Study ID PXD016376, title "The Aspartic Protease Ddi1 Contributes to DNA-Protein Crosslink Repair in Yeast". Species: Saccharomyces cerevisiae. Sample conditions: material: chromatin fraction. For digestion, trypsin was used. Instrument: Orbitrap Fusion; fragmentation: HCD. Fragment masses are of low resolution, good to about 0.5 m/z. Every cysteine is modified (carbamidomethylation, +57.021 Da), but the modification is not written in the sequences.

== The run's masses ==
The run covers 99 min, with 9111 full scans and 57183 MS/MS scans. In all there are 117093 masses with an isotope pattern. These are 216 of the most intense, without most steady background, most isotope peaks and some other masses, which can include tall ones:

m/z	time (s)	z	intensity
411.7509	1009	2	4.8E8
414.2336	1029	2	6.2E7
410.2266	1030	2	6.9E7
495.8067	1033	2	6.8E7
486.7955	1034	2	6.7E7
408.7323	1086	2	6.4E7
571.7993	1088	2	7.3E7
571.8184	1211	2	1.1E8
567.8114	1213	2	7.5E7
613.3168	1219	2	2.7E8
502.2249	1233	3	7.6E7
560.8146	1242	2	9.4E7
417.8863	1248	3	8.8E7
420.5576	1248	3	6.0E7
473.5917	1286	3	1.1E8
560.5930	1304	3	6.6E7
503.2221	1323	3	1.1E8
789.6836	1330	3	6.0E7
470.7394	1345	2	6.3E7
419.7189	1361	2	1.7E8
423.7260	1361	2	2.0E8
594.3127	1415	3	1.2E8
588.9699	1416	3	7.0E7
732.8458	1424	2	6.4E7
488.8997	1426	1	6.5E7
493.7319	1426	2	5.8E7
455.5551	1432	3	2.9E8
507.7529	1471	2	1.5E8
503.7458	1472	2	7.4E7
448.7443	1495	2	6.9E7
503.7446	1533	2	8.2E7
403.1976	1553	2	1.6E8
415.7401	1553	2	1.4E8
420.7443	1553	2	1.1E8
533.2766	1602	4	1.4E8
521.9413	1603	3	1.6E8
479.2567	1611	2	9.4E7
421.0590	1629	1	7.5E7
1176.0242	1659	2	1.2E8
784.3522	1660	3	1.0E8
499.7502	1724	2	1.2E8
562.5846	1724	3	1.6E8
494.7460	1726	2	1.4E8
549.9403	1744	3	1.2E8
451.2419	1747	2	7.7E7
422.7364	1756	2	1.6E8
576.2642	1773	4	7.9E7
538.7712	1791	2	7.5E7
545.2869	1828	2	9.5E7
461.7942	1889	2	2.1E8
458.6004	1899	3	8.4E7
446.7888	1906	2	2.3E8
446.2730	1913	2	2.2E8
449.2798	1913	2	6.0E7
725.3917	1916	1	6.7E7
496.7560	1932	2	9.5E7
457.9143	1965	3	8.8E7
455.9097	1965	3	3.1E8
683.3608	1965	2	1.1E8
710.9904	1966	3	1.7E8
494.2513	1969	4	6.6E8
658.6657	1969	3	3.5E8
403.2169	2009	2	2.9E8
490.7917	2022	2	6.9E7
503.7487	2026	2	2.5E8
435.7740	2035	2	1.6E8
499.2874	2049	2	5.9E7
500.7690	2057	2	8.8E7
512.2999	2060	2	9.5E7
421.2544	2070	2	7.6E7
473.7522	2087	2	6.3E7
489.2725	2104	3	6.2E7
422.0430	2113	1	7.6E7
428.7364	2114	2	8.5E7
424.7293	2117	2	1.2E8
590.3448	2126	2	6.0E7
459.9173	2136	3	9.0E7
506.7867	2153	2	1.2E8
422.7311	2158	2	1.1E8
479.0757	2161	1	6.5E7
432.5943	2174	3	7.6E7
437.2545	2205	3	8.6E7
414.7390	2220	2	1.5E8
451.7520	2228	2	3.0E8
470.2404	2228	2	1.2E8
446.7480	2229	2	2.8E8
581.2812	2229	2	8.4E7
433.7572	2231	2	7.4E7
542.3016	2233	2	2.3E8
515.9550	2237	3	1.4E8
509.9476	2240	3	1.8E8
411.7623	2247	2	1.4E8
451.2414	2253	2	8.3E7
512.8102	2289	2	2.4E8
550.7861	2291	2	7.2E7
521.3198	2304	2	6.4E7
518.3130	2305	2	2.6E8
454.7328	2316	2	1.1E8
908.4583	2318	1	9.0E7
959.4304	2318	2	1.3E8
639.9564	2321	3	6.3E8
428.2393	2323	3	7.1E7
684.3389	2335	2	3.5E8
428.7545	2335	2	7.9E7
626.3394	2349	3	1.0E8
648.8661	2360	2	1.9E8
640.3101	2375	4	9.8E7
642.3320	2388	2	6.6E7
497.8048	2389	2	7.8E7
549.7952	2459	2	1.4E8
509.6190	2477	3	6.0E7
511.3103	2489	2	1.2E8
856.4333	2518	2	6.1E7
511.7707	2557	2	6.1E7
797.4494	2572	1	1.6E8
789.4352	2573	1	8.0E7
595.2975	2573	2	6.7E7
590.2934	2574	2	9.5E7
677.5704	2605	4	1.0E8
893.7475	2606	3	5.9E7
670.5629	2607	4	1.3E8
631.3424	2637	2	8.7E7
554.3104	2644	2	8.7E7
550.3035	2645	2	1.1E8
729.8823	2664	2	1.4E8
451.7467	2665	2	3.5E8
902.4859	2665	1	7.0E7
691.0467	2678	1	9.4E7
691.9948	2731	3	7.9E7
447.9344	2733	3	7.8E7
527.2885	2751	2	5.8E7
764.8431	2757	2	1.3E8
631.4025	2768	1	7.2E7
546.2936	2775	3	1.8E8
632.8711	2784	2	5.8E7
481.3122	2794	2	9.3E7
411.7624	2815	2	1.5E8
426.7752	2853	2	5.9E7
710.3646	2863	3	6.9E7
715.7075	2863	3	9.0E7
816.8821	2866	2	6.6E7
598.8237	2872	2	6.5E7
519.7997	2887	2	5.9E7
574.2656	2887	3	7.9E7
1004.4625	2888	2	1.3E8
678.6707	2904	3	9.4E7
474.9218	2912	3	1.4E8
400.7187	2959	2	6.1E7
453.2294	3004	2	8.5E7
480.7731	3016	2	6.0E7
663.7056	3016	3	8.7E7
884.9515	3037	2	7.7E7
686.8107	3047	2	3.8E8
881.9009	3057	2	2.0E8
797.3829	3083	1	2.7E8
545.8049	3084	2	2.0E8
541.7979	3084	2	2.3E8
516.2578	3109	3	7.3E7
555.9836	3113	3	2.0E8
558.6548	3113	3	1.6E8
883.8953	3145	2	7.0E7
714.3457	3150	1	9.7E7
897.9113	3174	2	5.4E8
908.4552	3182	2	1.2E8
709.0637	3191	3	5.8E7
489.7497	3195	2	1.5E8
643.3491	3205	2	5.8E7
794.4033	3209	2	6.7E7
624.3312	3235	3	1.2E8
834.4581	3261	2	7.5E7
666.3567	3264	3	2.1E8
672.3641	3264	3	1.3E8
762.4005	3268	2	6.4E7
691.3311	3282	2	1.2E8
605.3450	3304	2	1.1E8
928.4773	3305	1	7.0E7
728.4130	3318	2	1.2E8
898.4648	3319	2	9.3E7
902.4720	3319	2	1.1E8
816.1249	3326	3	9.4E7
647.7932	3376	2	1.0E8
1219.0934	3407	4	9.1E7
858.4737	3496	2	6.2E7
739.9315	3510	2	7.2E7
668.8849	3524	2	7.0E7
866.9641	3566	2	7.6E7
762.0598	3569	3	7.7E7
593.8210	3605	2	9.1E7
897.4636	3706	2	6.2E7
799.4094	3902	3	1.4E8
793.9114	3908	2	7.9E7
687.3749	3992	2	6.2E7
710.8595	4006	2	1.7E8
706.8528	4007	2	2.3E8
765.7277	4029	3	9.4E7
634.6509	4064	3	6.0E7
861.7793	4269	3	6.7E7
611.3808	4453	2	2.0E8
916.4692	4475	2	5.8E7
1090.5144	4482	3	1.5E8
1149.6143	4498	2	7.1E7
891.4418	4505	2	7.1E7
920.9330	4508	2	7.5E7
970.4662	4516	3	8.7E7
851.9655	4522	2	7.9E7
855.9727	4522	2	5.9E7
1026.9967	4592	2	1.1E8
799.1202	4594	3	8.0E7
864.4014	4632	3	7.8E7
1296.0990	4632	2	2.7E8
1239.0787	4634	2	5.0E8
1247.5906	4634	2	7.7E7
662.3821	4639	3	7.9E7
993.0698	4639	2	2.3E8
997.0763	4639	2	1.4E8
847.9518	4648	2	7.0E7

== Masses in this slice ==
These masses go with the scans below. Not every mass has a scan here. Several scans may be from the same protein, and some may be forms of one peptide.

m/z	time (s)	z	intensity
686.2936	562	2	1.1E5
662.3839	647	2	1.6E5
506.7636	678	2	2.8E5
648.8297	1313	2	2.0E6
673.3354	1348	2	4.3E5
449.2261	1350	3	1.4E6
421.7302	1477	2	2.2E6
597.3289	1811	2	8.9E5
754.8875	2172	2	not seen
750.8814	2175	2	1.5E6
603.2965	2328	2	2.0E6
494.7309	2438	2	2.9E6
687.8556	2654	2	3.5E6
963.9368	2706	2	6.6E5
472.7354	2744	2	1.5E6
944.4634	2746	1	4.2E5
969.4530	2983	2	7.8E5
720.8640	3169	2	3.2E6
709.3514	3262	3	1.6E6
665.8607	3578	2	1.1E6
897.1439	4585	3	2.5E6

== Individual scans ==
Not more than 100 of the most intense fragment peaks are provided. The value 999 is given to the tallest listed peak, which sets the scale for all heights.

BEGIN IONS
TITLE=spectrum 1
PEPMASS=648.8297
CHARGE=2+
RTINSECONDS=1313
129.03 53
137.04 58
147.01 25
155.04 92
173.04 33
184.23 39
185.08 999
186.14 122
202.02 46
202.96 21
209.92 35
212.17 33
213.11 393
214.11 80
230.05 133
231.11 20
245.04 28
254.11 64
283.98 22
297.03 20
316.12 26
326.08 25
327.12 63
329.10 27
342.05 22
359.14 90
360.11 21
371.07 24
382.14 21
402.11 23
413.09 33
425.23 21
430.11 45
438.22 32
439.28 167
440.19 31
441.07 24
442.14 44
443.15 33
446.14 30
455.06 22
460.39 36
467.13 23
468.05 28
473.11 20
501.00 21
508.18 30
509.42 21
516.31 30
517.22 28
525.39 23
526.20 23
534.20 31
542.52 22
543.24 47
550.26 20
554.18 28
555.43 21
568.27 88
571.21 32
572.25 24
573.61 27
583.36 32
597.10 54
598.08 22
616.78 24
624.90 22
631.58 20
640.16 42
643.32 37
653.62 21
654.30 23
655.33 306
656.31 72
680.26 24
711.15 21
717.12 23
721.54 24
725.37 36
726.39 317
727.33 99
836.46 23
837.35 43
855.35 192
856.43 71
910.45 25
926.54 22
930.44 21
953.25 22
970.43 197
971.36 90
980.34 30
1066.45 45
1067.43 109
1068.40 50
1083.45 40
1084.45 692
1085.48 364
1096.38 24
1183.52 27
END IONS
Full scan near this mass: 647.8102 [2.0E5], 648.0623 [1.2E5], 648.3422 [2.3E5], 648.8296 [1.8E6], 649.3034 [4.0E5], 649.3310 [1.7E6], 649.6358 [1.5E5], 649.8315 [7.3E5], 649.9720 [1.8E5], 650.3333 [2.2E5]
Top hit: LVNDEASEGQVK(+8.01) (high, 99%)
From: Trehalose synthase complex regulatory subunit TSL1 (TSL1, P38427)
Fragment matches: y1 at 155.04 | y2 at 254.11 | y3 at 382.14 | y4 at 439.28 | y5 at 568.27 | y6 at 655.33 | y7 at 726.39 | y8 at 855.35 | y9 at 970.43 | y10 at 1084.45 | y11 at 1183.52 | b2 at 213.11 | b3 at 327.12 | b4 at 442.14 | b5 at 571.21 | y1-H2O at 137.04 | y5-H2O at 550.26 | y8-H2O at 837.35 | y10-H2O at 1066.45 | y10-NH3 at 1067.43 | b4-NH3 at 425.23 | b5-NH3 at 554.18 | a2 at 185.08 | a5 at 543.24 | y4 isotope at 440.19 | y6 isotope at 656.31 | y7 isotope at 727.33 | y8 isotope at 856.43 | y9 isotope at 971.36 | y10-NH3 isotope at 1068.40 | y10 isotope at 1085.48

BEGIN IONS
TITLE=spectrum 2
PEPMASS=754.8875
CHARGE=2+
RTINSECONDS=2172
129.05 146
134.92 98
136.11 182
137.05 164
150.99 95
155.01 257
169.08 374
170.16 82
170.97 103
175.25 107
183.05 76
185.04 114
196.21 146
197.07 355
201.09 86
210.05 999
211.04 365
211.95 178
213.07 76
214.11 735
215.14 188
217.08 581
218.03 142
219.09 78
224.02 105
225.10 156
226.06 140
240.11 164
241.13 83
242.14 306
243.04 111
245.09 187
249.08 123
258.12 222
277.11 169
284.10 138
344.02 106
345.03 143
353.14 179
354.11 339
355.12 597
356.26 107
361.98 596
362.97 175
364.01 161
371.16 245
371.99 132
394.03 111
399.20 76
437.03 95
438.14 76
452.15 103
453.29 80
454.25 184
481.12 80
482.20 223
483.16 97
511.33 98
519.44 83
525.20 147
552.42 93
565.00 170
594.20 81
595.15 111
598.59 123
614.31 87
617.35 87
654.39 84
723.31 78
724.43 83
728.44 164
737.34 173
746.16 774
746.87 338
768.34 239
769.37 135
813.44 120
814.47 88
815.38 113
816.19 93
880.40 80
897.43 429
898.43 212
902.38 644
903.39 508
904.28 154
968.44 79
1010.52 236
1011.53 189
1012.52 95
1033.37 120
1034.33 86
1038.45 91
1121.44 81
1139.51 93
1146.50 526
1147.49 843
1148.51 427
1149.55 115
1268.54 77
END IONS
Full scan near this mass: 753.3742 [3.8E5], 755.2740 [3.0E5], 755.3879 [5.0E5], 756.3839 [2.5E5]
Top hit: QIEQLENEAVAEK(+8.01) (high, 99%)
From: U3 small nucleolar RNA-associated protein MPP10 (MPP10, P47083)
Fragment matches: y1 at 155.01 | y2 at 284.10 | y3 at 355.12 | y4 at 454.25 | y5 at 525.20 | y6 at 654.39 | y7 at 768.34 | y8 at 897.43 | y9 at 1010.52 | b2 at 242.14 | b3 at 371.16 | y8-NH3 at 880.40 | b2-H2O at 224.02 | b2-NH3 at 225.10 | b3-H2O at 353.14 | b3-NH3 at 354.11 | b4-H2O at 481.12 | b4-NH3 at 482.20 | b5-H2O at 594.20 | b6-H2O at 723.31 | b9-NH3 at 1038.45 | a2 at 214.11 | prec-H2O(2+) at 746.16 | prec-NH3(2+) at 746.87 | y3 isotope at 356.26 | b4-NH3 isotope at 483.16 | y7 isotope at 769.37 | y8 isotope at 898.43 | y9 isotope at 1011.53

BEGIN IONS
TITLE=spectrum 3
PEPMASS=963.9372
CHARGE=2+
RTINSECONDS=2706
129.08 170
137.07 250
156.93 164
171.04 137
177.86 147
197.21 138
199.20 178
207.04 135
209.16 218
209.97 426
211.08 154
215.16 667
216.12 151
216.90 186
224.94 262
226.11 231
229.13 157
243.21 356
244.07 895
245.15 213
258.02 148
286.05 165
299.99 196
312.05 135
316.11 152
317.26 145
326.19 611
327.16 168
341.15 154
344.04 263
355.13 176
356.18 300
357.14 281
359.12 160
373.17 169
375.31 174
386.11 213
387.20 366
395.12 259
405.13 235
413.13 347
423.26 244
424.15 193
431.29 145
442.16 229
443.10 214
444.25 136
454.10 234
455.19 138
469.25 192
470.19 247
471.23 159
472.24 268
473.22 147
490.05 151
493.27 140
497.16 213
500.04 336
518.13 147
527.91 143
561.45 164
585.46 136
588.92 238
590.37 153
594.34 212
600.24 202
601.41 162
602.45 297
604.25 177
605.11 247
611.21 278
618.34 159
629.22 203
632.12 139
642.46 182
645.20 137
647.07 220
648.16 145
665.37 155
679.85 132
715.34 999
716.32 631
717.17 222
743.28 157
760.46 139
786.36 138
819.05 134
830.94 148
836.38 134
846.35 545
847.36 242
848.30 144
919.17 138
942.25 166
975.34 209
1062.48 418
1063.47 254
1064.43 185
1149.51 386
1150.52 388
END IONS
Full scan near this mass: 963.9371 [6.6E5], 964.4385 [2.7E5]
Top hit: EITSSEMSSEMPSSSLPK (high, 99%)
From: Protein SPA2 (SPA2, P23201)
Fragment matches: y2 at 244.07 | y3 at 357.14 | y4 at 444.25 | y6 at 618.34 | y7 at 715.34 | y8 at 846.35 | y9 at 975.34 | y10 at 1062.48 | y11 at 1149.51 | b2 at 243.21 | b3 at 344.04 | b4 at 431.29 | b5 at 518.13 | y1-H2O at 129.08 | y6-H2O at 600.24 | b3-H2O at 326.19 | b4-H2O at 413.13 | b6-H2O at 629.22 | a2 at 215.16 | a3 at 316.11 | y10 isotope at 1063.47

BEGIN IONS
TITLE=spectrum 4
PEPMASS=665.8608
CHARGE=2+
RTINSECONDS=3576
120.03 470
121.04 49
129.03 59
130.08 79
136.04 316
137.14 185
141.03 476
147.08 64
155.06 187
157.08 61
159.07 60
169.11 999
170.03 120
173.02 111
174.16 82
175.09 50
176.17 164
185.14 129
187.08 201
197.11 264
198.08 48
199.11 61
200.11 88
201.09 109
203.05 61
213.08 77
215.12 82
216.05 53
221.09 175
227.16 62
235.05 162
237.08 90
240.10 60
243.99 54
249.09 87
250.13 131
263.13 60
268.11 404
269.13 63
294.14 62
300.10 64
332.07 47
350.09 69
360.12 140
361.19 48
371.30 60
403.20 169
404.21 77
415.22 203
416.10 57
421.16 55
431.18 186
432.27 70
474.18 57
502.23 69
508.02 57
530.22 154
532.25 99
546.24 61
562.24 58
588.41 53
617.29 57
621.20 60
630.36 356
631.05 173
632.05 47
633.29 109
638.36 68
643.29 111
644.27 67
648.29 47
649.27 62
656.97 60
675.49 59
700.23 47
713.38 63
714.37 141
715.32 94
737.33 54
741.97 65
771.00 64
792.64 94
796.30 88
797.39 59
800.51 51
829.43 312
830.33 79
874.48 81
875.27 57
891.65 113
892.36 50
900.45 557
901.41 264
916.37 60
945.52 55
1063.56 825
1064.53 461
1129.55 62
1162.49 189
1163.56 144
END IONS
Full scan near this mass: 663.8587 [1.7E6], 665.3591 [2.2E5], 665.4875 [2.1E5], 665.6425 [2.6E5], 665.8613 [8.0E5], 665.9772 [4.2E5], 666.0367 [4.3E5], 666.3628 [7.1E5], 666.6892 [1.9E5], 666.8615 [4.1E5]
Top hit: APVYADAIDFIK(+8.01) (high, 99%)
From: Enolase-phosphatase E1 (UTR4, P32626)
Fragment matches: y1 at 155.06 | y3 at 415.22 | y4 at 530.22 | y5 at 643.29 | y6 at 714.37 | y7 at 829.43 | y8 at 900.45 | y9 at 1063.56 | y9(2+) at 532.25 | y10 at 1162.49 | y11(2+) at 630.36 | b2 at 169.11 | b4 at 431.18 | b5 at 502.23 | b6 at 617.29 | b9 at 916.37 | a2 at 141.03 | a3 at 240.10 | a4 at 403.20 | a5 at 474.18 | b3-H2O or y2-H2O at 250.13 | b3 or y2 at 268.11 | imm F at 120.03 | imm Y at 136.04 | y3 isotope at 416.10 | b4 isotope at 432.27 | y7 isotope at 830.33 | y8 isotope at 901.41 | y9 isotope at 1064.53 | y10 isotope at 1163.56

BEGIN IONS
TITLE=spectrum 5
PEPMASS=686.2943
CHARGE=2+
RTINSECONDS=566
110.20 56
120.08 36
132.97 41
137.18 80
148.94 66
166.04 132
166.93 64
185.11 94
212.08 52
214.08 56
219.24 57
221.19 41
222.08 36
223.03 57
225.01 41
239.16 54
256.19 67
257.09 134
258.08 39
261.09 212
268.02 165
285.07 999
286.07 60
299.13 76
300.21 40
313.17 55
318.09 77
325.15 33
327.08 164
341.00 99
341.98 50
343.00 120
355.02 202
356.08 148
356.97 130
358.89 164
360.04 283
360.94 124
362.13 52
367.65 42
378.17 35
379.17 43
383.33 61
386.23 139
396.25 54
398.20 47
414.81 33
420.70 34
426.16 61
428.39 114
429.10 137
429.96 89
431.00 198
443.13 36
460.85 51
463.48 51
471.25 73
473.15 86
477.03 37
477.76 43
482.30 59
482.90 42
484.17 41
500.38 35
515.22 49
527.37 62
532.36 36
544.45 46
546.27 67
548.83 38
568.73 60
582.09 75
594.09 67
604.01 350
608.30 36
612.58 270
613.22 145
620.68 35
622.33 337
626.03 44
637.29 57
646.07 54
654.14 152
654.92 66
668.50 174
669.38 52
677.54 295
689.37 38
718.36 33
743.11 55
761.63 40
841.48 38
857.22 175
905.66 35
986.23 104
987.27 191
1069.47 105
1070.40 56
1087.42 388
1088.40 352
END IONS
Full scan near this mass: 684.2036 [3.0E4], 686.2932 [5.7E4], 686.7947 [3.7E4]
Top hit: FHTENAEDQDR(+10.01) (high, 99%)
From: Trehalose synthase complex regulatory subunit TSL1 (TSL1, P38427)
Fragment matches: y1 at 185.11 | y3 at 428.39 | y7 at 857.22 | y7(2+) at 429.10 | y8 at 986.23 | y9 at 1087.42 | b2 at 285.07 | b3 at 386.23 | b4 at 515.22 | y5-H2O at 654.14 | y9-H2O at 1069.47 | y10-H2O(2+) at 604.01 | a2 at 257.09 | prec-H2O(2+) at 677.54

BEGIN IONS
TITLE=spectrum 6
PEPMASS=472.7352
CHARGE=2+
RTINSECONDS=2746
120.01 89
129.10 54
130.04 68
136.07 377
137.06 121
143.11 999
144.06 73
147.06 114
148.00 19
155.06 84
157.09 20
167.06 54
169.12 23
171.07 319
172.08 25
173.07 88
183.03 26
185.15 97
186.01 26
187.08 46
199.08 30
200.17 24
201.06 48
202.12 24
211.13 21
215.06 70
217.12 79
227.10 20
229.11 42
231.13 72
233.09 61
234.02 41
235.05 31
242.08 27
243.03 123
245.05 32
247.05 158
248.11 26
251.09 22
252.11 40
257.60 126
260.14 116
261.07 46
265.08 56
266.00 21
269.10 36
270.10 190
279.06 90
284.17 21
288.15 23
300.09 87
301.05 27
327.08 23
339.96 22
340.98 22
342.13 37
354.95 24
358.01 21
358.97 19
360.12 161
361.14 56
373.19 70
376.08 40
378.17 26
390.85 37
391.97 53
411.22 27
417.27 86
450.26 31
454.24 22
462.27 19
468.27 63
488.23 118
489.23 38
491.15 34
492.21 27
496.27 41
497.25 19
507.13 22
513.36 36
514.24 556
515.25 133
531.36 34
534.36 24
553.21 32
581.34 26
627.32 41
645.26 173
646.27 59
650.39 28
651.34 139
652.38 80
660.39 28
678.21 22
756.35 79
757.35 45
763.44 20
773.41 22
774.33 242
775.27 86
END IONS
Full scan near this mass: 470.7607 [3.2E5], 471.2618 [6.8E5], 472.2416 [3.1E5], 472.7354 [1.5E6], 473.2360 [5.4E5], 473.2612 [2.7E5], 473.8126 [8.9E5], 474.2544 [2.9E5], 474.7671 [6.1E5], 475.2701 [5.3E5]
Top hit: GLEMPFDK(+8.01) (high, 99%)
From: Trehalose synthase complex regulatory subunit TSL1 (TSL1, P38427)
Fragment matches: y1 at 155.06 | y2 at 270.10 | y3 at 417.27 | y4 at 514.24 | y4(2+) at 257.60 | y5 at 645.26 | y6 at 774.33 | b2 at 171.07 | b3 at 300.09 | y2-H2O at 252.11 | y6-H2O at 756.35 | a2 at 143.11 | imm F at 120.01 | y4 isotope at 515.25 | y5 isotope at 646.27 | y6 isotope at 775.27

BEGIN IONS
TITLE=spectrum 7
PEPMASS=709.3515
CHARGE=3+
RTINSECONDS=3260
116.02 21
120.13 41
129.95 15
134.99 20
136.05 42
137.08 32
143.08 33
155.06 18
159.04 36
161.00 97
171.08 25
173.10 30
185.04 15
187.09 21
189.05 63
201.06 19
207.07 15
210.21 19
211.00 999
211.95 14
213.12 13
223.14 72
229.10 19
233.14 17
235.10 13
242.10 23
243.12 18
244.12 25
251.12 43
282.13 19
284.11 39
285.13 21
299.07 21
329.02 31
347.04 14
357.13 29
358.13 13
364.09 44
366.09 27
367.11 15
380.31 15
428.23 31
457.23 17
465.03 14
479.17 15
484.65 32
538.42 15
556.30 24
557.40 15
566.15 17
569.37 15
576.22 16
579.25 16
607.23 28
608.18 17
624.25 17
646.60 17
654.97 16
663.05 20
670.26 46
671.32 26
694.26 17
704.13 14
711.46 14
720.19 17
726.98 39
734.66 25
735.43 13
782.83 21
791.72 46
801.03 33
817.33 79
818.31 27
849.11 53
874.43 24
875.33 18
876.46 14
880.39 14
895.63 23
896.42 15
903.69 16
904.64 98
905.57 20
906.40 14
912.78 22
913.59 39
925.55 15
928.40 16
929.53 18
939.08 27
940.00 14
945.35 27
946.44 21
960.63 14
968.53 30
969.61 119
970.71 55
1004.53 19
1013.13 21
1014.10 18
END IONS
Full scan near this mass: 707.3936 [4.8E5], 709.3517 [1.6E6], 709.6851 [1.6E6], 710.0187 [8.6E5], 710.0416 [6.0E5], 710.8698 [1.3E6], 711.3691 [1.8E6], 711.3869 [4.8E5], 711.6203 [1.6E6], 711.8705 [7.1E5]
Top hit: TSLQDIHISWQFNQEGSK(+8.01) (high, 99%)
From: Trehalose synthase complex regulatory subunit TSL1 (TSL1, P38427)
Fragment matches: y2 at 242.10 | y3 at 299.07 | y4 at 428.23 | y5 at 556.30 | y6 at 670.26 | y7 at 817.33 | y8 at 945.35 | y14(2+) at 849.11 | y16(2+) at 969.61 | y17(2+) at 1013.13 | b2 at 189.05 | b2-H2O at 171.08 | b3-H2O at 284.11 | a2 at 161.00 | imm F at 120.13 | imm W at 159.04 | y6 isotope at 671.32 | y7 isotope at 818.31 | y8 isotope at 946.44

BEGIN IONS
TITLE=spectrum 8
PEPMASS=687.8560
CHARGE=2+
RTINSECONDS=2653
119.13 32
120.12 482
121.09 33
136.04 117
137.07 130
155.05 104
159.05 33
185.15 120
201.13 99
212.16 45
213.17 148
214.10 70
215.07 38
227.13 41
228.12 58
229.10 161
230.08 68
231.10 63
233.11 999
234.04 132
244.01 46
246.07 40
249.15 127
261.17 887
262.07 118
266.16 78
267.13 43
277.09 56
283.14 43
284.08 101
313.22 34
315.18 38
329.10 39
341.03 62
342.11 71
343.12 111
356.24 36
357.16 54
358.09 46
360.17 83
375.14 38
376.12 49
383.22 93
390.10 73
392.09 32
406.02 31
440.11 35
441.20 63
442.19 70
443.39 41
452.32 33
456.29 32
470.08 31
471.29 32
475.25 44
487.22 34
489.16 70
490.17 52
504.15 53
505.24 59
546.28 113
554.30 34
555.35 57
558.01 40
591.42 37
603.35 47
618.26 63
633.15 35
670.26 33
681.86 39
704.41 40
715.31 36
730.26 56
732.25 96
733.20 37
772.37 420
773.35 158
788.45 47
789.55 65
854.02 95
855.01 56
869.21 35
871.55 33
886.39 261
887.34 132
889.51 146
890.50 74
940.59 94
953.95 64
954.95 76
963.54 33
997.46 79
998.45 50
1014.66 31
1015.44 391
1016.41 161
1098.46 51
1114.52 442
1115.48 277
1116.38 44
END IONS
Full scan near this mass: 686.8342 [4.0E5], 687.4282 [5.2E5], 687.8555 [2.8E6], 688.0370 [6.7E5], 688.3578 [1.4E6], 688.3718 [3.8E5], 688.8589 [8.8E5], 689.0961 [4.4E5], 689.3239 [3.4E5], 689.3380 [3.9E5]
Top hit: FLVENPEYVEK(+8.01) (high, 99%)
From: Trehalose synthase complex regulatory subunit TSL1 (TSL1, P38427)
Fragment matches: y1 at 155.05 | y2 at 284.08 | y3 at 383.22 | y4 at 546.28 | y6 at 772.37 | y7 at 886.39 | y8 at 1015.44 | y9 at 1114.52 | b2 at 261.17 | b3 at 360.17 | b4 at 489.16 | b5 at 603.35 | y1-H2O at 137.07 | y2-H2O at 266.16 | y8-H2O at 997.46 | b3-H2O at 342.11 | b3-NH3 at 343.12 | b4-H2O at 471.29 | a2 at 233.11 | imm Y at 136.04 | y6 isotope at 773.35 | y7 isotope at 887.34 | y8 isotope at 1016.41 | y9 isotope at 1115.48

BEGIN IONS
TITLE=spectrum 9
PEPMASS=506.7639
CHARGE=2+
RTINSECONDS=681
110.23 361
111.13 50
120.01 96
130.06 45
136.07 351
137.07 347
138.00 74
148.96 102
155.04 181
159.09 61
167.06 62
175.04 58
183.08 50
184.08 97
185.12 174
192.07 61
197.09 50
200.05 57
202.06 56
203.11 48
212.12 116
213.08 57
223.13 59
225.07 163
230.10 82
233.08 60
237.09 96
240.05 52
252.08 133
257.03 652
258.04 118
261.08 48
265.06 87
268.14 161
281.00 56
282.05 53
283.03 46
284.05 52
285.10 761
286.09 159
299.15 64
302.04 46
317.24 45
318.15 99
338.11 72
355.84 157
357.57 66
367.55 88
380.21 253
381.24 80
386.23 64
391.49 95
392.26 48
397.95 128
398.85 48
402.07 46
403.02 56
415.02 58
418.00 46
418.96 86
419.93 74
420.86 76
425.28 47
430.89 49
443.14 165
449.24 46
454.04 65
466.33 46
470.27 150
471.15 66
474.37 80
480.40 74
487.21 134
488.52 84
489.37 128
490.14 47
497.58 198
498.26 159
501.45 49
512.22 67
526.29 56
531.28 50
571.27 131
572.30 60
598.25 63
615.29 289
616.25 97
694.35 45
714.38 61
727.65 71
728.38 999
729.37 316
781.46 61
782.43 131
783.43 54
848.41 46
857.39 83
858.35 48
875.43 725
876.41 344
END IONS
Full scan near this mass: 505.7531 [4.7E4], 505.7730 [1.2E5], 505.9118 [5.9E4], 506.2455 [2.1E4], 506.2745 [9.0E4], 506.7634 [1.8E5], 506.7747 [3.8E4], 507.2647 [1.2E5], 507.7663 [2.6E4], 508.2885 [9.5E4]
Top hit: HFLQTSNR(+10.01) (high, 99%)
From: Trehalose synthase complex regulatory subunit TSL1 (TSL1, P38427)
Fragment matches: y1 at 185.12 | y2 at 299.15 | y3 at 386.23 | y4 at 487.21 | y5 at 615.29 | y6 at 728.38 | y7 at 875.43 | b2 at 285.10 | b4 at 526.29 | b6 at 714.38 | y1-H2O at 167.06 | y5-NH3 at 598.25 | y7-H2O at 857.39 | b3-H2O at 380.21 | a2 at 257.03 | imm F at 120.01 | b3-H2O isotope at 381.24 | y5 isotope at 616.25 | y6 isotope at 729.37 | y7 isotope at 876.41

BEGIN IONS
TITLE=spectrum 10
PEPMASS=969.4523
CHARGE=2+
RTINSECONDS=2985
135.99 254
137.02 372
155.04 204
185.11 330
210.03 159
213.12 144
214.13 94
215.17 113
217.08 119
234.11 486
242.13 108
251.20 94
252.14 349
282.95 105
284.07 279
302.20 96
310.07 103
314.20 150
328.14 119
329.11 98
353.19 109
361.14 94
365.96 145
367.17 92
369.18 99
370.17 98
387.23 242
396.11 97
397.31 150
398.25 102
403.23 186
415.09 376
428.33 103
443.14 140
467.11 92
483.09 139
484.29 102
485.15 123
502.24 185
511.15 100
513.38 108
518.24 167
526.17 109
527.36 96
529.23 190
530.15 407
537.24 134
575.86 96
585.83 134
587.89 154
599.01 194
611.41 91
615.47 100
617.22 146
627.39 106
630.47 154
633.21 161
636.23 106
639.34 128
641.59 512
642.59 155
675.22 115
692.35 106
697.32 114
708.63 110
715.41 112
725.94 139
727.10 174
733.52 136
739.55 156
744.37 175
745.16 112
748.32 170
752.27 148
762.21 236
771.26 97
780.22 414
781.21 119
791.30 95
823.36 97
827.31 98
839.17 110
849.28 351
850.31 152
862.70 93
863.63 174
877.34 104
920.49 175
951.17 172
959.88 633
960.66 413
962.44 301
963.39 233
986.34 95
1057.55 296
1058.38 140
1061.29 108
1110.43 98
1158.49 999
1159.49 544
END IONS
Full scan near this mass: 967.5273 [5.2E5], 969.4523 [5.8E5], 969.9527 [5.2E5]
Top hit: DK(+8.01)YDSYPVLTDDDTFK(+8.01) (high, 99%)
From: Trehalose synthase complex regulatory subunit TSL1 (TSL1, P38427)
Fragment matches: y1 at 155.04 | y2 at 302.20 | y3 at 403.23 | y4 at 518.24 | y5 at 633.21 | y6 at 748.32 | y7 at 849.28 | y8 at 962.44 | y10 at 1158.49 | b2 at 252.14 | b3 at 415.09 | b4 at 530.15 | b5 at 617.22 | b6 at 780.22 | b7 at 877.34 | y1-H2O at 137.02 | y2-H2O at 284.07 | b2-H2O at 234.11 | b6-H2O at 762.21 | a3 at 387.23 | a6 at 752.27 | imm Y at 135.99 | b6 isotope at 781.21 | y7 isotope at 850.31 | y8 isotope at 963.39 | y10 isotope at 1159.49

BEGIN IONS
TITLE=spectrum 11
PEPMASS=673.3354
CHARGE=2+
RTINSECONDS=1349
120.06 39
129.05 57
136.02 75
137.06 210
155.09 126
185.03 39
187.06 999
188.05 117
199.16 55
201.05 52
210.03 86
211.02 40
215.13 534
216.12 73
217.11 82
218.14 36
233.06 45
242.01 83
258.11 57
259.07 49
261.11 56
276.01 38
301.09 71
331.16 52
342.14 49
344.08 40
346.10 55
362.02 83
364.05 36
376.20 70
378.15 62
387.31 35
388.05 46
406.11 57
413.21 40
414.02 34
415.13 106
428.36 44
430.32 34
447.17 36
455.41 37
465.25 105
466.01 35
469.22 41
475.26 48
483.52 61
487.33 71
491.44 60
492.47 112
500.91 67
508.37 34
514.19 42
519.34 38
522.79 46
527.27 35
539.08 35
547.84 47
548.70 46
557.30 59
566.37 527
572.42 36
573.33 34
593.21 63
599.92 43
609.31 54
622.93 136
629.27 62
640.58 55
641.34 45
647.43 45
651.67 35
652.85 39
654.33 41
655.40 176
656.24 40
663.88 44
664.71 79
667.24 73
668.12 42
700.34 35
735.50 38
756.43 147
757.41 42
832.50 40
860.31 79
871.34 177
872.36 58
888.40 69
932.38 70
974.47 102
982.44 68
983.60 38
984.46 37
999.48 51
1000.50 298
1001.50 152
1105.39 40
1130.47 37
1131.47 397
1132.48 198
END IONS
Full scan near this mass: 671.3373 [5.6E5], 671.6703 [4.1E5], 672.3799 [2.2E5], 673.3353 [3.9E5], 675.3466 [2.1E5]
Top hit: TLMEDYQSSK(+8.01)K(+8.01) (high, 99%)
From: Trehalose synthase complex regulatory subunit TSL1 (TSL1, P38427)
Fragment matches: y1 at 155.09 | y3 at 378.15 | y4 at 465.25 | y6 at 756.43 | y7 at 871.34 | y8 at 1000.50 | y9 at 1131.47 | y9(2+) at 566.37 | y10(2+) at 622.93 | b2 at 215.13 | b3 at 346.10 | b4 at 475.26 | y1-H2O at 137.06 | y8-H2O at 982.44 | a2 at 187.06 | imm Y at 136.02 | y6 isotope at 757.41 | y7 isotope at 872.36 | y8-H2O isotope at 983.60 | y8 isotope at 1001.50 | y9 isotope at 1132.48

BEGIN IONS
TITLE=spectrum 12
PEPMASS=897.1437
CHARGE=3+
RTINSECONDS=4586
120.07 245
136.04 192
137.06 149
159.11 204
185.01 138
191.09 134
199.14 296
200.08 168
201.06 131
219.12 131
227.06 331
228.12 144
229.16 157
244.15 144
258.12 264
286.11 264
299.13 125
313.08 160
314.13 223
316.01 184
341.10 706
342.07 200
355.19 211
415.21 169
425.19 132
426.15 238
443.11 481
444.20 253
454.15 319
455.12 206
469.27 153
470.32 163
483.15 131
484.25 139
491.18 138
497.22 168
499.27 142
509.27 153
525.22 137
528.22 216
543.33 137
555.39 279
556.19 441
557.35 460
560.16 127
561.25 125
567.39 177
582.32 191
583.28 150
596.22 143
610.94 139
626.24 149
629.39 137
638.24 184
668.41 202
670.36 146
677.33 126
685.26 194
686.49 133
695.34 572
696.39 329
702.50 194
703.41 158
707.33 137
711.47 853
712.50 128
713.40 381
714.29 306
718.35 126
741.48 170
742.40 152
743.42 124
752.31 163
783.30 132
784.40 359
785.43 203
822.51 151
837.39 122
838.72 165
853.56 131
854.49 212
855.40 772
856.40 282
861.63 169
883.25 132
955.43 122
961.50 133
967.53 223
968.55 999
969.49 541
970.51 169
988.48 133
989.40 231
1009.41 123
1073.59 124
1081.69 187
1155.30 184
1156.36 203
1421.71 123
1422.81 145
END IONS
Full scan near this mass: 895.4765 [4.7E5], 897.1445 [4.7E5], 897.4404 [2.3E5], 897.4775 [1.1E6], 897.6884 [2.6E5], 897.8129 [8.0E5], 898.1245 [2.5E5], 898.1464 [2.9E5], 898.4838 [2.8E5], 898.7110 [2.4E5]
Top hit: WVGTVGIPTDEIPENILANISDSLK(+8.01) (high, 99%)
From: Trehalose synthase complex regulatory subunit TSL1 (TSL1, P38427)
Fragment matches: y3 at 355.19 | y4 at 470.32 | y5 at 557.35 | y6 at 670.36 | y7 at 784.40 | y8 at 855.40 | y9 at 968.55 | y10 at 1081.69 | y13 at 1421.71 | y13(2+) at 711.47 | b2 at 286.11 | b5 at 543.33 | b7 at 713.40 | b16(2+) at 861.63 | y8-H2O at 837.39 | b4-H2O at 426.15 | b5-H2O at 525.22 | b6-H2O at 582.32 | b7-H2O at 695.34 | a2 at 258.12 | imm W at 159.11 | b7-H2O isotope at 696.39 | y7 isotope at 785.43 | y8 isotope at 856.40 | y9 isotope at 969.49

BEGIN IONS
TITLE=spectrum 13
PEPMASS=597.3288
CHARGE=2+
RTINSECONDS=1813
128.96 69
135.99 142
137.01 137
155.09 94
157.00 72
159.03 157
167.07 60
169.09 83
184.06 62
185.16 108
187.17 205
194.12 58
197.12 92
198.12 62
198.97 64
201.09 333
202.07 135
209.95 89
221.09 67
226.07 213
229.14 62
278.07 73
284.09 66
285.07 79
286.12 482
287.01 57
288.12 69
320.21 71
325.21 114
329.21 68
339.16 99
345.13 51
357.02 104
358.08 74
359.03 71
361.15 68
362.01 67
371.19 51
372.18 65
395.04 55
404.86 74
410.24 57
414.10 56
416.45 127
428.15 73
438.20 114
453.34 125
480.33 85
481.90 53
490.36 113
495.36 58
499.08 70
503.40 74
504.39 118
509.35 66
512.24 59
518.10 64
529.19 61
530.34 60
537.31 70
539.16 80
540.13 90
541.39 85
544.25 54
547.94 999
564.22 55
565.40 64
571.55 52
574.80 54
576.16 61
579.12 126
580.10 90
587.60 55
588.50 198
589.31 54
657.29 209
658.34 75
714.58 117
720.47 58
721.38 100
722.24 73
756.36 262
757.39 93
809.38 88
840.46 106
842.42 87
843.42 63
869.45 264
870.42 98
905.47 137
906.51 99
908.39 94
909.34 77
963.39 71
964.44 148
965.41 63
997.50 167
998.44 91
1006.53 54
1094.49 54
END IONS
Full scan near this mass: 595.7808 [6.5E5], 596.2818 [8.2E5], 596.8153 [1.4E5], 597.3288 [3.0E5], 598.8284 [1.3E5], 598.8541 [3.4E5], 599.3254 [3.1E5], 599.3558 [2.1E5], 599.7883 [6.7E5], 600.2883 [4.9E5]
Top hit: VPQLVQQDTR(+10.01) (high, 99%)
From: Enolase-phosphatase E1 (UTR4, P32626)
Fragment matches: y1 at 185.16 | y2 at 286.12 | y4 at 529.19 | y5 at 657.29 | y6 at 756.36 | y7 at 869.45 | y8 at 997.50 | y9 at 1094.49 | y9(2+) at 547.94 | b2 at 197.12 | b3 at 325.21 | b4 at 438.20 | b5 at 537.31 | b8 at 908.39 | y1-H2O at 167.07 | y4-NH3 at 512.24 | a2 at 169.09 | a4 at 410.24 | a5 at 509.35 | prec-H2O(2+) at 588.50 | y5 isotope at 658.34 | y6 isotope at 757.39 | y7 isotope at 870.42 | y8 isotope at 998.44

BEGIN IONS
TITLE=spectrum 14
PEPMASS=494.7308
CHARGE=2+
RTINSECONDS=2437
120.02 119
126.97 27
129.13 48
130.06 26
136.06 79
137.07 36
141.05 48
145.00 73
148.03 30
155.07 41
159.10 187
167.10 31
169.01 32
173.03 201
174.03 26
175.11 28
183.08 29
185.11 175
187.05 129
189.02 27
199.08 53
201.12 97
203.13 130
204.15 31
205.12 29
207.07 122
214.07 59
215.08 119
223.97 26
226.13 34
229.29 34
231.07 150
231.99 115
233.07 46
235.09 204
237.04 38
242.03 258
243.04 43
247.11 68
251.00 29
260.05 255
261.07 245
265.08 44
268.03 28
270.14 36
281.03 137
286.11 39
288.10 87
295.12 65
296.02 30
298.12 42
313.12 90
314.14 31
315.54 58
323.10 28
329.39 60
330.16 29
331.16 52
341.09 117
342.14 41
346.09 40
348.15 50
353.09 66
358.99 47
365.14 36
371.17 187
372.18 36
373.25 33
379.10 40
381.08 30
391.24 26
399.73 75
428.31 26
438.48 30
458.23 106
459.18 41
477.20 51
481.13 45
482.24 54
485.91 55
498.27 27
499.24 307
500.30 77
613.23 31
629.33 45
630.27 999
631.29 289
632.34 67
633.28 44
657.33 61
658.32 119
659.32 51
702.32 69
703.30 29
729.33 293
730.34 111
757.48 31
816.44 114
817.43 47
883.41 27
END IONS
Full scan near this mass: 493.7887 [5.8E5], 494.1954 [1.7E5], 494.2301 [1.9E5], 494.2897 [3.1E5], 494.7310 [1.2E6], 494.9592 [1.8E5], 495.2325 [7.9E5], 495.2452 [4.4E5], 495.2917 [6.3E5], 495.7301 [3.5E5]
Top hit: DGSVMQWR(+10.01) (high, 99%)
From: Trehalose synthase complex regulatory subunit TSL1 (TSL1, P38427)
Fragment matches: y1 at 185.11 | y2 at 371.17 | y3 at 499.24 | y4 at 630.27 | y5 at 729.33 | y6 at 816.44 | b2 at 173.03 | b3 at 260.05 | y1-H2O at 167.10 | y3-NH3 at 482.24 | y4-NH3 at 613.23 | b2-H2O at 155.07 | b3-H2O at 242.03 | b4-H2O at 341.09 | a2 at 145.00 | imm W at 159.10 | y2 isotope at 372.18 | y3 isotope at 500.30 | y4 isotope at 631.29 | y5 isotope at 730.34 | y6 isotope at 817.43

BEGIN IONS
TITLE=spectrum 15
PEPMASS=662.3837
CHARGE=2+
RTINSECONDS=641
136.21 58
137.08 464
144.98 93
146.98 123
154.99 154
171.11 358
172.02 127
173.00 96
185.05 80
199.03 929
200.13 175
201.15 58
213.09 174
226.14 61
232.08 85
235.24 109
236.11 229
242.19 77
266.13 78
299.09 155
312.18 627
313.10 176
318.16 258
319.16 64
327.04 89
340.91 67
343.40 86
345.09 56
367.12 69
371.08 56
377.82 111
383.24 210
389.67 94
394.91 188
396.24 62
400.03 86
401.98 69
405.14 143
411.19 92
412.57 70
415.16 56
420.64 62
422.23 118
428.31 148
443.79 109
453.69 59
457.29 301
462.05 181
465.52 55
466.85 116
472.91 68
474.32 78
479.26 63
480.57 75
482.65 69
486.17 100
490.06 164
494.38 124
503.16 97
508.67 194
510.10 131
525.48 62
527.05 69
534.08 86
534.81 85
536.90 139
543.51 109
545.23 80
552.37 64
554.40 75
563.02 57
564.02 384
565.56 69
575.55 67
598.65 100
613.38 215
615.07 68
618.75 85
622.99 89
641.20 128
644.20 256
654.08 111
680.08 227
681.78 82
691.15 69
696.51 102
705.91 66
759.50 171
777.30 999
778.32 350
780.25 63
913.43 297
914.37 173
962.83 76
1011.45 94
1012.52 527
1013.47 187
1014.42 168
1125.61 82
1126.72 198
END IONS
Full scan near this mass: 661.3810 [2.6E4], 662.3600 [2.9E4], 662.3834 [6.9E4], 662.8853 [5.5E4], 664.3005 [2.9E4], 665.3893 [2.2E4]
Top hit: VVIVK(+8.01)PHDEGSK(+8.01) (high, 99%)
From: Large ribosomal subunit protein eL27A (RPL27A, P0C2H6) (or a close relative)
Fragment matches: y1 at 154.99 | y2 at 242.19 | y3 at 299.09 | y4 at 428.31 | y7 at 777.30 | y8 at 913.43 | y8(2+) at 457.29 | y9 at 1012.52 | y10 at 1125.61 | b2 at 199.03 | b3 at 312.18 | y1-H2O at 137.08 | a2 at 171.11 | a4 at 383.24 | b4 or y4-NH3 at 411.19 | y7 isotope at 778.32 | y8 isotope at 914.37 | y9 isotope at 1013.47

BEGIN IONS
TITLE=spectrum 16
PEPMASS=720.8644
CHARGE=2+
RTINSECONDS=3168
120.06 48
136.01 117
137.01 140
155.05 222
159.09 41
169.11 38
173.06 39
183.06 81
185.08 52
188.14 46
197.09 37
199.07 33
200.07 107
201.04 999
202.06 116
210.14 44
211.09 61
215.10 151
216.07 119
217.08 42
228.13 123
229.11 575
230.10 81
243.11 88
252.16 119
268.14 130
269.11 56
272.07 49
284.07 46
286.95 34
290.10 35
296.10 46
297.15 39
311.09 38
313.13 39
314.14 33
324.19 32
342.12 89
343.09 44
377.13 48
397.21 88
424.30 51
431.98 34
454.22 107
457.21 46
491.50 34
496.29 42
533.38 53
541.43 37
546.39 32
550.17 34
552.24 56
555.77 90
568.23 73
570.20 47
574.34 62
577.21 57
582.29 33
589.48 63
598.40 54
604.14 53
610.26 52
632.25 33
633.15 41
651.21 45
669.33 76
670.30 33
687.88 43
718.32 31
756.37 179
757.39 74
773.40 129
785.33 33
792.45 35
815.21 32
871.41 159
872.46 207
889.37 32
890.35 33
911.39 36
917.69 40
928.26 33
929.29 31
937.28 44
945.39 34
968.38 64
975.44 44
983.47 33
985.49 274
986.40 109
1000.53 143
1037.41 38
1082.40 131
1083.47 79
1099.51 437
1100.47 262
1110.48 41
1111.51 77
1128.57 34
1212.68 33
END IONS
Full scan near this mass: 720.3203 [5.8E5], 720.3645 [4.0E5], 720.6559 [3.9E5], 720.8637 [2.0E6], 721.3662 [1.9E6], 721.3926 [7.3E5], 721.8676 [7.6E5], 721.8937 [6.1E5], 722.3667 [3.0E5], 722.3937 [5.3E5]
Top hit: DIINNDSTNWIK(+8.01) (high, 99%)
From: Trehalose synthase complex regulatory subunit TSL1 (TSL1, P38427)
Fragment matches: y1 at 155.05 | y2 at 268.14 | y3 at 454.22 | y4 at 568.23 | y5 at 669.33 | y6 at 756.37 | y7 at 871.41 | y8 at 985.49 | y9 at 1099.51 | b2 at 229.11 | b3 at 342.12 | b5 at 570.20 | y1-H2O at 137.01 | y8-NH3 at 968.38 | y9-NH3 at 1082.40 | b2-H2O at 211.09 | b3-H2O at 324.19 | b5-H2O at 552.24 | a2 at 201.04 | imm W at 159.09 | y5 isotope at 670.30 | y6 isotope at 757.39 | y8 isotope at 986.40 | y9-NH3 isotope at 1083.47 | y9 isotope at 1100.47

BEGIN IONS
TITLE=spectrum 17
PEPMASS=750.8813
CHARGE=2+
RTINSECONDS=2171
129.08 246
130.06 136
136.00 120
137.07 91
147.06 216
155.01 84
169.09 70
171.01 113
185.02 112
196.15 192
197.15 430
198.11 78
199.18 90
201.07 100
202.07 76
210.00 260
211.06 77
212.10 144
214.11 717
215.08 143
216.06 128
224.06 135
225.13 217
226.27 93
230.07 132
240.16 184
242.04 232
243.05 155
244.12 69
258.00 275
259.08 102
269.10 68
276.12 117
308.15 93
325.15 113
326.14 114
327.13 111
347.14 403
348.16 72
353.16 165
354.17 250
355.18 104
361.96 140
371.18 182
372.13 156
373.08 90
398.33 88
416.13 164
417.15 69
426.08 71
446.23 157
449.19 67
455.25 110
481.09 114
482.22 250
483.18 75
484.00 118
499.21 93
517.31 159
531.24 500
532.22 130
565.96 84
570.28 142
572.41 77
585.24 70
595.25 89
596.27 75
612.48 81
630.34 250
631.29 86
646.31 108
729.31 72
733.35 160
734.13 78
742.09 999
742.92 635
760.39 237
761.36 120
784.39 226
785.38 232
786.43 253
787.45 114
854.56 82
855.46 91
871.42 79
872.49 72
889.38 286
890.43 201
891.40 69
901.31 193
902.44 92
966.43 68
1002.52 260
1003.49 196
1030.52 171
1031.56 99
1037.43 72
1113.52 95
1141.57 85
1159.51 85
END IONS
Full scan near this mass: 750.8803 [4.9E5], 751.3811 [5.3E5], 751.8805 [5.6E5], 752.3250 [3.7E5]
Relative to scan 2, the neutral mass is about 8.01 Da lighter. The peaks in common include that scan's b2 and b3. Shifted by that mass: scan 2's y1 to 147.06, y2 to 276.12, y3 to 347.14, y4 to 446.23, y5 to 517.31.
Top hit: QIEQLENEAVAEK (high, 99%)
From: U3 small nucleolar RNA-associated protein MPP10 (MPP10, P47083)
Fragment matches: y1 at 147.06 | y2 at 276.12 | y3 at 347.14 | y4 at 446.23 | y5 at 517.31 | y6 at 646.31 | y7 at 760.39 | y8 at 889.38 | y9 at 1002.52 | y10(2+) at 565.96 | y11(2+) at 630.34 | b2 at 242.04 | b3 at 371.18 | b4 at 499.21 | b7 at 855.46 | y1-H2O at 129.08 | y8-H2O at 871.42 | y10-NH3 at 1113.52 | b2-H2O at 224.06 | b2-NH3 at 225.13 | b3-H2O at 353.16 | b3-NH3 at 354.17 | b4-NH3 at 482.22 | b5-NH3 at 595.25 | b8-H2O at 966.43 | b9-H2O at 1037.43 | a2 at 214.11 | prec-H2O(2+) at 742.09 | b4-NH3 isotope at 483.18 | y7 isotope at 761.36 | y8 isotope at 890.43 | y9 isotope at 1003.49

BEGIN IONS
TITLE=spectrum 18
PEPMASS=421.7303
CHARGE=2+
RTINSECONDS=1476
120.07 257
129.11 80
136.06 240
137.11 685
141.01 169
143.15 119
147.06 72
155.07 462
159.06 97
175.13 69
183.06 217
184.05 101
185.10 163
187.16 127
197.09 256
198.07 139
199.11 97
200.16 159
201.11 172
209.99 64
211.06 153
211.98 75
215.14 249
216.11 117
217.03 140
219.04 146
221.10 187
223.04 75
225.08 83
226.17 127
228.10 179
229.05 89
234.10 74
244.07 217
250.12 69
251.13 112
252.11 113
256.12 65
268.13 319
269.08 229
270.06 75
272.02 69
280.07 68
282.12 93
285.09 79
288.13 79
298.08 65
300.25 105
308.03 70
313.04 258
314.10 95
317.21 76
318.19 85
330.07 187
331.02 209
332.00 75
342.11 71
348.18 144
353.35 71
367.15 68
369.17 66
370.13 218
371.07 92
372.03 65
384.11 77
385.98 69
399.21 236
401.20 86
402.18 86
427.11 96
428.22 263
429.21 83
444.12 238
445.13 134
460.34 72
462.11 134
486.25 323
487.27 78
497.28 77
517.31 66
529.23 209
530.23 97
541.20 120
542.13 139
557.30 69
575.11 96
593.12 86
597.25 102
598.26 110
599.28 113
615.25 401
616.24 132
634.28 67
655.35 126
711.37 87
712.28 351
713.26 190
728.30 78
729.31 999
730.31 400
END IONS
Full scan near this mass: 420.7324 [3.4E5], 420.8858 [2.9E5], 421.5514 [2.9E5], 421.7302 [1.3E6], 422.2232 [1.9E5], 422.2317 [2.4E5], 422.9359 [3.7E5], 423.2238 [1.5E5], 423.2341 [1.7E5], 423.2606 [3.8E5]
Top hit: INESMIK(+8.01) (high, 99%)
From: Trehalose synthase complex regulatory subunit TSL1 (TSL1, P38427)
Fragment matches: y1 at 155.07 | y2 at 268.13 | y3 at 399.21 | y4 at 486.25 | y5 at 615.25 | y6 at 729.31 | b2 at 228.10 | b4 at 444.12 | b5 at 575.11 | y1-H2O at 137.11 | y2-H2O at 250.12 | y2-NH3 at 251.13 | y5-H2O at 597.25 | y5-NH3 at 598.26 | y6-NH3 at 712.28 | b2-H2O at 209.99 | b2-NH3 at 211.06 | b4-NH3 at 427.11 | a2 at 200.16 | y4 isotope at 487.27 | y5 isotope at 616.24 | y6-NH3 isotope at 713.26 | y6 isotope at 730.31

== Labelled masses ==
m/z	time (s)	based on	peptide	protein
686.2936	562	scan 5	FHTENAEDQDR(+10.01)	TSL1
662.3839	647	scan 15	VVIVK(+8.01)PHDEGSK(+8.01)	RPL27A (or a close relative)
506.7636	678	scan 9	HFLQTSNR(+10.01)	TSL1
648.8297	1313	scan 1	LVNDEASEGQVK(+8.01)	TSL1
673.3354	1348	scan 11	TLMEDYQSSK(+8.01)K(+8.01)	TSL1
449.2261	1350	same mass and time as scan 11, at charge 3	TLMEDYQSSK(+8.01)K(+8.01)	TSL1
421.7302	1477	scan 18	INESMIK(+8.01)	TSL1
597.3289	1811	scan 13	VPQLVQQDTR(+10.01)	UTR4
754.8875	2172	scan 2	QIEQLENEAVAEK(+8.01)	MPP10
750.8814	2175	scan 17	QIEQLENEAVAEK	MPP10
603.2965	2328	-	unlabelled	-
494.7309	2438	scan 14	DGSVMQWR(+10.01)	TSL1
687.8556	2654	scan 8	FLVENPEYVEK(+8.01)	TSL1
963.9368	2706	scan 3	EITSSEMSSEMPSSSLPK	SPA2
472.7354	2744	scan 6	GLEMPFDK(+8.01)	TSL1
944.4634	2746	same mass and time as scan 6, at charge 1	GLEMPFDK(+8.01)	TSL1
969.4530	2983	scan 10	DK(+8.01)YDSYPVLTDDDTFK(+8.01)	TSL1
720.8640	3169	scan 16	DIINNDSTNWIK(+8.01)	TSL1
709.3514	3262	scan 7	TSLQDIHISWQFNQEGSK(+8.01)	TSL1
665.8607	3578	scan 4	APVYADAIDFIK(+8.01)	UTR4
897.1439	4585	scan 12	WVGTVGIPTDEIPENILANISDSLK(+8.01)	TSL1

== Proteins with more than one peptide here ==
- Scans 1, 5, 6, 7, 8, 9, 10, 11, 12, 14, 16 and 18: 12 peptides of Trehalose synthase complex regulatory subunit TSL1 (TSL1, P38427). These scans cover residues 378-418, 541-548, 587-594, 629-639, 762-769, 780-809, 817-827, 924-941 and 1052-1063 of its 1098 residues.
- Scans 4 and 13: 2 peptides of Enolase-phosphatase E1 (UTR4, P32626). These scans cover residues 34-43 and 98-109 of its 227 residues.